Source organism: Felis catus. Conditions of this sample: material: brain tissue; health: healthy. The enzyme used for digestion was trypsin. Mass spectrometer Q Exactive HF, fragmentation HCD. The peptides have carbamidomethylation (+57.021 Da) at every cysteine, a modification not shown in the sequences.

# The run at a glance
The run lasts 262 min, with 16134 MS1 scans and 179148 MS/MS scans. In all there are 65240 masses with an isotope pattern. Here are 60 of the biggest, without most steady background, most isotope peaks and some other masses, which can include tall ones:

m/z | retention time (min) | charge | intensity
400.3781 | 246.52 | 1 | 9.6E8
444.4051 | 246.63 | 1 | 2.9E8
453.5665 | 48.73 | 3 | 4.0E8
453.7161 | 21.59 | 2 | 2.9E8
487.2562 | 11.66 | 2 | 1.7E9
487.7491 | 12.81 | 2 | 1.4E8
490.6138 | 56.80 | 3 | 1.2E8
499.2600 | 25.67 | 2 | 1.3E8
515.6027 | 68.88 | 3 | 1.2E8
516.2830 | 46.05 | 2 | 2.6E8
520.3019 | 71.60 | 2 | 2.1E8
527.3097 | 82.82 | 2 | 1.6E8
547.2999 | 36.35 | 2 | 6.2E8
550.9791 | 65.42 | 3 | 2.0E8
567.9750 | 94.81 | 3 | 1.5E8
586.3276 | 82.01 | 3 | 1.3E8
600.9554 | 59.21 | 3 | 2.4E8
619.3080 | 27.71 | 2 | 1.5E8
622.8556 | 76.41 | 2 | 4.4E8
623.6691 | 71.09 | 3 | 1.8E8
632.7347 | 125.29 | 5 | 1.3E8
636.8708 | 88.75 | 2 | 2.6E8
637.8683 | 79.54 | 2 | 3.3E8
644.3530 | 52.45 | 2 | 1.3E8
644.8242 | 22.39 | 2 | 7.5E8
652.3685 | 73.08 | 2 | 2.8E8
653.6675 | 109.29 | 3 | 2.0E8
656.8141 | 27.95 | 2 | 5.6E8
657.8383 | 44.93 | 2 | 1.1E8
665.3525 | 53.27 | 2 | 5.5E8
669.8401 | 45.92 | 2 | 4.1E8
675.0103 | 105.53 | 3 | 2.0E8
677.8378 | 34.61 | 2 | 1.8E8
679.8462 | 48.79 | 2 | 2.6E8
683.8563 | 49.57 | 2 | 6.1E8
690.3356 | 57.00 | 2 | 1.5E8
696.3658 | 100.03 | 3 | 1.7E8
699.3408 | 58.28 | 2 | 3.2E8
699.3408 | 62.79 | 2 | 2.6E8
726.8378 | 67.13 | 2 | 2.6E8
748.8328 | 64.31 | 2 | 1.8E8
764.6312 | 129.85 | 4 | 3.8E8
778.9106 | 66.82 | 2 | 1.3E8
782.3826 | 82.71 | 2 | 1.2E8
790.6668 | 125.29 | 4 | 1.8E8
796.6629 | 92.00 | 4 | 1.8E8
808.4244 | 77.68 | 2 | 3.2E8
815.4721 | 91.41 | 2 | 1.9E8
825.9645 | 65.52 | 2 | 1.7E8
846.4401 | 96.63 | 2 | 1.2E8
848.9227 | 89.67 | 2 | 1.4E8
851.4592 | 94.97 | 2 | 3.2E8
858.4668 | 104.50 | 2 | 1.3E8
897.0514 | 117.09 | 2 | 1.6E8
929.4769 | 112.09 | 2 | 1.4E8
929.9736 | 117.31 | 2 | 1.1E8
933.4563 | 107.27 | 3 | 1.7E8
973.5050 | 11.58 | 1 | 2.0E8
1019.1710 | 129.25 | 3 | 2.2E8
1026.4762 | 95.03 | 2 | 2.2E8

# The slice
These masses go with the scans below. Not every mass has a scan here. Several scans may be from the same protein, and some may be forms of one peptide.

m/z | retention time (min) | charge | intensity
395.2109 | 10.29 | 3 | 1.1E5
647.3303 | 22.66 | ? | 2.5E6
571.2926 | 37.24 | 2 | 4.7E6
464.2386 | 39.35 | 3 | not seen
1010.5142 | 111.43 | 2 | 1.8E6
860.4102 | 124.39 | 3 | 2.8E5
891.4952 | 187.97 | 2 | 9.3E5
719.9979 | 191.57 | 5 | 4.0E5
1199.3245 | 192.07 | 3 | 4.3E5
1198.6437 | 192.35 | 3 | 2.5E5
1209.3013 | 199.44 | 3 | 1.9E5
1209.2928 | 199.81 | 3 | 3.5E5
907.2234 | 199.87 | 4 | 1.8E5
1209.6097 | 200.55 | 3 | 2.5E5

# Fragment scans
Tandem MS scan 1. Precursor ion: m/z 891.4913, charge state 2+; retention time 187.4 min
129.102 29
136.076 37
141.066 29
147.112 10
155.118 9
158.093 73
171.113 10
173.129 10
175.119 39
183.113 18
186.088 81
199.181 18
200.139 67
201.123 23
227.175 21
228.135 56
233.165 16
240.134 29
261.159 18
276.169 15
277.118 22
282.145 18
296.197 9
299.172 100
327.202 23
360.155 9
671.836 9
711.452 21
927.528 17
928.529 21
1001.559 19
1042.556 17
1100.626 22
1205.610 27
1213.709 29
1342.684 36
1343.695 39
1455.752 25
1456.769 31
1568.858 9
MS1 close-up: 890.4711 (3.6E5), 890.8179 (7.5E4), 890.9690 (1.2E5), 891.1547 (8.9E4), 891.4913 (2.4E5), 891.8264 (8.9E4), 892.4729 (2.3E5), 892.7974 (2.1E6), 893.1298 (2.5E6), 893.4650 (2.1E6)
Fragment annotation: y1 +R 175.12; y9 1001.56; y10 +V 1100.63; y11 +L 1213.71; b2 +NA 186.09; b3 +L 299.17; b3-NH3 282.15; a2 158.09; int(NVL) 327.20
Leading candidate: NALGNVLVSELLEALAR
Confidence: 90%
Other candidates: n/a
Likely also present: NAILFETISLIIHYDSEPNLLVR (3+, m/z 890.83): y6 711.45; y8 927.53; y9 1042.56; y10 1205.61; y12 1455.75

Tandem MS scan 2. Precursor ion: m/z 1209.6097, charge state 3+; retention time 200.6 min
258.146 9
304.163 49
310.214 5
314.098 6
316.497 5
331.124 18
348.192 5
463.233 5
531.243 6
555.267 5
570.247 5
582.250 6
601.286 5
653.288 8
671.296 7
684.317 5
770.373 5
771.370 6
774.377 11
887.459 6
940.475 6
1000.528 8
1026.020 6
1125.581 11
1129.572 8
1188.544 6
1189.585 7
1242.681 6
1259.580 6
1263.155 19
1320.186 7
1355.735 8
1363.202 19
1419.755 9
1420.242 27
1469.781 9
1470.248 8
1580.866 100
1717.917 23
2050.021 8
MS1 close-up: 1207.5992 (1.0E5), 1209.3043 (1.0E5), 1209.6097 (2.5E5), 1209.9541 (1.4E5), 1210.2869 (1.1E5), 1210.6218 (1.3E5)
Fragment annotation: y2 +ER 304.16; y6 774.38; y7 +L 887.46; y8 +L 1000.53; y9 +E 1129.57; y10 +L 1242.68; y11 +L 1355.74; y13 +PQ 1580.87; y14 +H 1717.92; y17 +NSM 2050.02; y19++ +SI 1125.58; y21++ +FQ 1263.16; y23++ +SL 1363.20; y24++ +L 1419.76; b5 531.24; b7-H2O 671.30; b8-H2O 770.37; int(SAV) 258.15; int(TND) 331.12; int(SLF) 348.19; b8-H2O isotope 771.37
Leading candidate: SITNDSAVLSLFQSINSMHPQLLELLNQLDER as its M+1 isotope
Confidence: 70%
Other candidates: n/a

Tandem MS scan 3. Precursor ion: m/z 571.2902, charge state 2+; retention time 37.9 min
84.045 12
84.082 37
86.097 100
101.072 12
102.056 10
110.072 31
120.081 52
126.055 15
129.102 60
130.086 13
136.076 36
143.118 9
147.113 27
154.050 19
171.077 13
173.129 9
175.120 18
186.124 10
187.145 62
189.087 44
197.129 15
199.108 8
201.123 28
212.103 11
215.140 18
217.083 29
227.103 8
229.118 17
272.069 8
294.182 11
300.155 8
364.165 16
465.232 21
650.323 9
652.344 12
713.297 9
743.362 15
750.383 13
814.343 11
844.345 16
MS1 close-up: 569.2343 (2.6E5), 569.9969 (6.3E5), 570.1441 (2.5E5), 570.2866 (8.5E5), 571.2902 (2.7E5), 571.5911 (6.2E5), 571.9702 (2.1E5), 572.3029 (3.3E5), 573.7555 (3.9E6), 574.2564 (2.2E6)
Fragment annotation: y1 +K 147.11; y3 +CG 364.17; y6 +AYD 713.30; y7 +T 814.34; b2 +LT 215.14; y1-H2O 129.10; y1-NH3 130.09; y2-H2O 186.12; b2-H2O 197.13; a2 187.15; K-NH3 immonium 84.08; L/I immonium 86.10; Y immonium 136.08
Leading candidate: LTITAYDCGK
Confidence: 99%
Other candidates: n/a

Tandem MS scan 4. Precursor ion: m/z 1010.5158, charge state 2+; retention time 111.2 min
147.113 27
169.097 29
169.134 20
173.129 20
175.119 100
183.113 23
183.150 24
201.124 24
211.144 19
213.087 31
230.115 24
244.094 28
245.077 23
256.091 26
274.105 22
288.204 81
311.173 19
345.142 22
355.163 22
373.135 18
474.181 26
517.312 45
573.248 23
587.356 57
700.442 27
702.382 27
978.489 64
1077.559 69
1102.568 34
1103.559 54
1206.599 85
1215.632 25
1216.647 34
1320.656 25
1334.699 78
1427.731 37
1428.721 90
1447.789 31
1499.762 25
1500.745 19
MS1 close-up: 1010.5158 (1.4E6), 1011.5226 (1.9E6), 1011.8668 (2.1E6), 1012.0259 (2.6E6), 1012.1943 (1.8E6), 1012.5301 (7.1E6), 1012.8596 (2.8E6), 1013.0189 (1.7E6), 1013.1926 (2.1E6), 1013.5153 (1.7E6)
Fragment annotation: y1 +R 175.12; y2 +I 288.20; y5 +AVE 587.36; y6 +D 702.38; y8 +FE 978.49; y9 +V 1077.56; y10 +E 1206.60; y11 +K 1334.70; y12 +L 1447.79; b2 +VT 201.12; b5 +QDE 573.25; b2-H2O 183.11; b3-H2O 311.17; a2 173.13; int(TQ) 230.12; int(QD) 244.09; int(DE) 245.08; int(TQD) 345.14; int(QDE) 373.14; int(TQDE) 474.18
Leading candidate: VTQDELKEVFEDAVEIR
Confidence: 99%
Other candidates: n/a

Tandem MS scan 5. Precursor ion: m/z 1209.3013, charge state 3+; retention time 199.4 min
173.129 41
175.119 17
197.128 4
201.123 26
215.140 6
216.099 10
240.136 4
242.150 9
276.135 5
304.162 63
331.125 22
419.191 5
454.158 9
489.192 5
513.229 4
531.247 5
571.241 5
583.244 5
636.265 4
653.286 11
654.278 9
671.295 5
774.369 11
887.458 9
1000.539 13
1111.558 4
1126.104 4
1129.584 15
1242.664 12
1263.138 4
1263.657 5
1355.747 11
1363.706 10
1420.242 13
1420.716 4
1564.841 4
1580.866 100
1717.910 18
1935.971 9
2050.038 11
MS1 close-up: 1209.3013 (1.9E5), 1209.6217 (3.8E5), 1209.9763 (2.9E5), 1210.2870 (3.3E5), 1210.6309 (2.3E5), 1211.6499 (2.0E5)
Fragment annotation: y1 +R 175.12; y2 +E 304.16; y3 +D 419.19; y6 +NQL 774.37; y7 +L 887.46; y8 +L 1000.54; y9 +E 1129.58; y10 +L 1242.66; y11 +L 1355.75; y13 +PQ 1580.87; y14 +H 1717.91; y16 +SM 1935.97; y17 +N 2050.04; y21++ 1263.14; b2 +SI 201.12; b5 +TND 531.25; y9-H2O 1111.56; b5-H2O 513.23; b7-H2O 671.30; a2 173.13; int(IT-H2O) 197.13; int(IT) 215.14; int(TN) 216.10; int(QL) 242.15; int(FQ) 276.14; int(TND) 331.13
Leading candidate: SITNDSAVLSLFQSINSMHPQLLELLNQLDER
Confidence: 99%
Other candidates: n/a

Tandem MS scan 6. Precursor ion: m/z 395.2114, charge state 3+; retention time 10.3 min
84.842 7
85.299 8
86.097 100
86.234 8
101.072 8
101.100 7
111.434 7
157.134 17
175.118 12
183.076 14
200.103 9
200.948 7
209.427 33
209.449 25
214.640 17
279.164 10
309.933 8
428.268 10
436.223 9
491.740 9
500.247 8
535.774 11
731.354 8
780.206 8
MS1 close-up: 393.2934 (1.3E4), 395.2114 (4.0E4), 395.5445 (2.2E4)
Fragment annotation: y1 +R 175.12; y3 +PR 428.27; y3++ 214.64; y4++ +E 279.16; y7++ +AQD 436.22; y8++ +Q 500.25; y9++ +A 535.77; y8-NH3++ 491.74; a2 157.13; int(AQ) 200.10; L/I immonium 86.10; Q immonium 101.07
Leading candidate: LAQAQDEPRR
Confidence: 99%
Other candidates: n/a

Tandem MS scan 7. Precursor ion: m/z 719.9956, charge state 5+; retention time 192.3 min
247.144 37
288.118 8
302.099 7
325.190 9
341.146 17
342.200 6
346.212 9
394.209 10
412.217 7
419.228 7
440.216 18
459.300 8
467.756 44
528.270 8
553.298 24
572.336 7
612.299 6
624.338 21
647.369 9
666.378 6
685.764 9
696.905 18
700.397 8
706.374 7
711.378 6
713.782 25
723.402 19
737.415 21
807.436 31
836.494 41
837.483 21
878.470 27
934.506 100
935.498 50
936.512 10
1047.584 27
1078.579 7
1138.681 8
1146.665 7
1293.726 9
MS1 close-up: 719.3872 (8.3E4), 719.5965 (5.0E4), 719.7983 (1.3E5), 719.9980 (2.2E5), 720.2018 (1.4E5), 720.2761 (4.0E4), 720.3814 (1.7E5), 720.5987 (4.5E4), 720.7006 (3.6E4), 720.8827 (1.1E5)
Fragment annotation: y4 572.34; y5 +Q 700.40; y6++ +H 419.23; y7 +P 934.51; y7++ 467.76; y9 +VI 1146.67; y10 +F 1293.73; y10++ 647.37; y11++ +V 696.91; b5 553.30; b6 +I 666.38; b7 +A 737.42; b8 +V 836.49; b10 +PN 1047.58; int(VF) 247.14; int(SEA) 288.12; int(DAD) 302.10; int(PNL) 325.19; int(PEN) 341.15; int(VFV) 346.21; int(PENV) 440.22; int(LVFV) 459.30; int(PNLSEA) 612.30; int(PENVIA) 624.34
Leading candidate: LPENVIAVPNLSEAVQDADLLVFVIPHQFIHR as its M+2 isotope
Confidence: 55%
Other candidates: LPENVIAVPN[+0.9840]LSEAVQDADLLVFVIPHQFIHR as its M+1 isotope (prob. 30%); LPENVIAVPNLSEAVQ[+0.9840]DADLLVFVIPHQFIHR as its M+1 isotope (prob. 5%)
Deamidation and a 13C precursor both add about 1 Da.

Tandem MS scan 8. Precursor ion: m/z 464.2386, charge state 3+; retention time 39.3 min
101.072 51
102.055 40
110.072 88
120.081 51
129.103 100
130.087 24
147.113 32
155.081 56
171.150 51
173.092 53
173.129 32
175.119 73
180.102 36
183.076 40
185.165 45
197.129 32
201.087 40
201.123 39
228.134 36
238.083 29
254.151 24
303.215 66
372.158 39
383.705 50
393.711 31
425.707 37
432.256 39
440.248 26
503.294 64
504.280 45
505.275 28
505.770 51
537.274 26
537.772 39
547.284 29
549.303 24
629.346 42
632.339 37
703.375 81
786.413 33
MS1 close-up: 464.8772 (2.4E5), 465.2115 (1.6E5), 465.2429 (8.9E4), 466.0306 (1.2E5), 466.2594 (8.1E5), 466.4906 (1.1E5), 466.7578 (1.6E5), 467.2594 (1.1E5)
Fragment annotation: y1 +R 175.12; y2 +K 303.22; y3 +E 432.26; y4 +A 503.29; y5 +E 632.34; y6 +A 703.38; y7++ +M[+15.9949] 425.71; b2 +EA 201.09; y7-CH4SO 786.41; y7-CH4SO++ 393.71; y9-H2O++ 537.27; y9-NH3++ 537.77; b2-H2O 183.08; a1 102.06; a2 173.09; Q immonium 101.07
Leading candidate: EAVQLM[+15.9949]AEAEKR
Confidence: 99%
Other candidates: n/a

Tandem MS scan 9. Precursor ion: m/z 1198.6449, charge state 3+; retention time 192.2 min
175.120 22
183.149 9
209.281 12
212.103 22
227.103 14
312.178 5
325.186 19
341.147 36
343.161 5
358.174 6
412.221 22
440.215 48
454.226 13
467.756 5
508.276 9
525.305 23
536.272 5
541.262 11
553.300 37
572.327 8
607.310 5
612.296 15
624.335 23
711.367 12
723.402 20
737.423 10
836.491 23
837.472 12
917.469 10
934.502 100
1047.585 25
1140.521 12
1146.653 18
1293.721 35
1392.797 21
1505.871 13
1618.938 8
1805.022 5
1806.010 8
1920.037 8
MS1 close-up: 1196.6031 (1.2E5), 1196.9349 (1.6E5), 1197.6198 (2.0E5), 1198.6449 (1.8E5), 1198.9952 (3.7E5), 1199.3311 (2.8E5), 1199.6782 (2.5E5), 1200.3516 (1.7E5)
Fragment annotation: y1 +R 175.12; y2 +H 312.18; y4 +FI 572.33; y7 +PHQ 934.50; y7++ 467.76; y9 +VI 1146.65; y10 +F 1293.72; y11 +V 1392.80; y12 +L 1505.87; y13 +L 1618.94; y15 +AD 1805.02; y16 +D 1920.04; b4 454.23; b5 +V 553.30; b7 +IA 737.42; b8 +V 836.49; b10 +PN 1047.59; y7-NH3 917.47; b5-NH3 536.27; a2 183.15; a5 525.31; int(PN) 212.10; int(PE) 227.10; int(PNL) 325.19; int(PEN) 341.15; int(ENV) 343.16; int(PNLS) 412.22; int(PENV) 440.22; int(PNLSE) 541.26; int(PNLSEA) 612.30; int(PENVIA) 624.34; y15 isotope 1806.01
Leading candidate: LPENVIAVPNLSEAVQDADLLVFVIPHQFIHR
Confidence: 98%
Other candidates: n/a

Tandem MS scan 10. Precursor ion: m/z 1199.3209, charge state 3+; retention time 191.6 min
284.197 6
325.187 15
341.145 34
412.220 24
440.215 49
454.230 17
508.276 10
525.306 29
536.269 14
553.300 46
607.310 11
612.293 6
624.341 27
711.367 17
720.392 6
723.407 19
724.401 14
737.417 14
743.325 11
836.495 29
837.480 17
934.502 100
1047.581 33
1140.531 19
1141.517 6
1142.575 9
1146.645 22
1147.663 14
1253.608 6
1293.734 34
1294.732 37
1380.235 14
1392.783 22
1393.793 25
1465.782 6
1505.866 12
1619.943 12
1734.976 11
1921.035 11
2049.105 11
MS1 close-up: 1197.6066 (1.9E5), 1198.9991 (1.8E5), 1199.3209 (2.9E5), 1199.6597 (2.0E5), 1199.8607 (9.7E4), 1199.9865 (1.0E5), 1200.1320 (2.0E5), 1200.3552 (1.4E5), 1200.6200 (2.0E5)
Fragment annotation: y7 934.50; y8 +I 1047.58; y9 +V 1146.65; y10 +F 1293.73; y11 +V 1392.78; y12 +L 1505.87; y24++ 1380.24; b4 454.23; b5 +V 553.30; b7 +IA 737.42; b8 +V 836.50; b5-NH3 536.27; b7-NH3 720.39; a5 525.31; int(VIA) 284.20; int(PEN) 341.15; int(PENV) 440.22; y10 isotope 1294.73; y11 isotope 1393.79
Leading candidate: LPENVIAVPN[+0.9840]LSEAVQDADLLVFVIPHQFIHR as its M+1 isotope
Confidence: 40%
Other candidates: LPENVIAVPNLSEAVQ[+0.9840]DADLLVFVIPHQFIHR as its M+1 isotope (prob. 40%); LPENVIAVPNLSEAVQDADLLVFVIPHQFIHR as its M+2 isotope (prob. 5%)
Deamidation and a 13C precursor both add about 1 Da.

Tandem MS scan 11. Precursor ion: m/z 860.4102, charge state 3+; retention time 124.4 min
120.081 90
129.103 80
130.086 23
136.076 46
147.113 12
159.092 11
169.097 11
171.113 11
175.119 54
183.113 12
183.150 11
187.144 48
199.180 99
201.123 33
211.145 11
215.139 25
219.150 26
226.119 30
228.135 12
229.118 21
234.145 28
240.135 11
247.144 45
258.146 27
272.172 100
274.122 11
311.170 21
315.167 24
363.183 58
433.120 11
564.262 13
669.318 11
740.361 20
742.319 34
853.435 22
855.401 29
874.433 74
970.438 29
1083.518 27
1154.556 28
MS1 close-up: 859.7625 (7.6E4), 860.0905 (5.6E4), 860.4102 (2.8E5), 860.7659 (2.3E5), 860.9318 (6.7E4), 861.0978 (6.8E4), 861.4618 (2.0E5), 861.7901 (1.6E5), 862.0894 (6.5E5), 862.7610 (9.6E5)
Fragment annotation: y1 +R 175.12; y3 +MG 363.18; y6 +YTD 742.32; y7 +I 855.40; y8 +D 970.44; y9 +I 1083.52; y10 +A 1154.56; b3 +KAD 315.17; b6 +PQE 669.32; b7 +A 740.36; b8 +I 853.44; b10++ +NC 564.26; b2-NH3 183.11; Y immonium 136.08
Leading candidate: KADPQEAINCLNAAIDIYTDMGR
Confidence: 99%
Other candidates: n/a

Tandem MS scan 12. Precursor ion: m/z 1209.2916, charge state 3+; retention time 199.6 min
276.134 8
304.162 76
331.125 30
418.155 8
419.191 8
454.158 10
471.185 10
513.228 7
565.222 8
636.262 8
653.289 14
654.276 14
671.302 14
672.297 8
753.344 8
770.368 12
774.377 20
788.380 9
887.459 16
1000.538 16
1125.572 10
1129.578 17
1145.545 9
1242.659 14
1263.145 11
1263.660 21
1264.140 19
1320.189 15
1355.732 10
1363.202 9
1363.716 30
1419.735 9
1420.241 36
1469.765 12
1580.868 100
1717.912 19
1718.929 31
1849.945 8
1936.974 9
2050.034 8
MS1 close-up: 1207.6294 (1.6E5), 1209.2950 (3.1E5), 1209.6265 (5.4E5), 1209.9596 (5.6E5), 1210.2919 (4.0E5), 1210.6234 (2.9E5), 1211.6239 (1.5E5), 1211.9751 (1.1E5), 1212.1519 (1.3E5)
Same precursor as scan 5 and at about the same time. Recurring here: scan 5's y8, y9, y10, y11, y13, y14, y17 and y21++.
Fragment annotation: y2 +ER 304.16; y3 +D 419.19; y6 +NQL 774.38; y7 +L 887.46; y8 +L 1000.54; y9 +E 1129.58; y10 +L 1242.66; y11 +L 1355.73; y13 +PQ 1580.87; y14 +H 1717.91; y17 +NSM 2050.03; y19++ +SI 1125.57; y21++ +FQ 1263.15; y23++ +SL 1363.20; y24++ +L 1419.74; b8 788.38; b5-H2O 513.23; b7-H2O 671.30; b8-H2O 770.37; int(FQ) 276.13; int(TND) 331.13; int(TNDS) 418.16; y14 isotope 1718.93
Leading candidate: SITNDSAVLSLFQSINSMHPQLLELLNQLDER
Confidence: 90%
Other candidates: n/a

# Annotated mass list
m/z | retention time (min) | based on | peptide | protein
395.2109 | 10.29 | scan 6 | LAQAQDEPRR | PURA
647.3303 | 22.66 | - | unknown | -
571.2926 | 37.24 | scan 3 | LTITAYDCGK | CLSTN1
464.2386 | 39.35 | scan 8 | EAVQLM[+15.9949]AEAEKR | NAPB
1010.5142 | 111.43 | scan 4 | VTQDELKEVFEDAVEIR | NCL
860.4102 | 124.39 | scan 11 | KADPQEAINCLNAAIDIYTDMGR | NAPB
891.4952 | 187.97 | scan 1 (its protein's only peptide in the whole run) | NALGNVLVSELLEALAR | ECHDC2 (rests on one peptide)
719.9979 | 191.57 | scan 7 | LPENVIAVPNLSEAVQDADLLVFVIPHQFIHR as its M+2 isotope (uncertain) | GPD1L
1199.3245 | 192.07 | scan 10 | LPENVIAVPN[+0.9840]LSEAVQDADLLVFVIPHQFIHR as its M+1 isotope (uncertain) | GPD1L
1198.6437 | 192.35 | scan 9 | LPENVIAVPNLSEAVQDADLLVFVIPHQFIHR | GPD1L
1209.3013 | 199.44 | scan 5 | SITNDSAVLSLFQSINSMHPQLLELLNQLDER | HGS
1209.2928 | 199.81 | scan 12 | SITNDSAVLSLFQSINSMHPQLLELLNQLDER | HGS
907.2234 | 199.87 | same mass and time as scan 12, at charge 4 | SITNDSAVLSLFQSINSMHPQLLELLNQLDER | HGS
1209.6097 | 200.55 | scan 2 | SITNDSAVLSLFQSINSMHPQLLELLNQLDER as its M+1 isotope (uncertain) | HGS, if the peptide is right

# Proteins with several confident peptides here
- Scans 8 and 11: 2 peptides of NSF attachment protein beta (NAPB, A0ABI7VX53). These scans cover residues 9-20 and 94-116 of its 281 residues.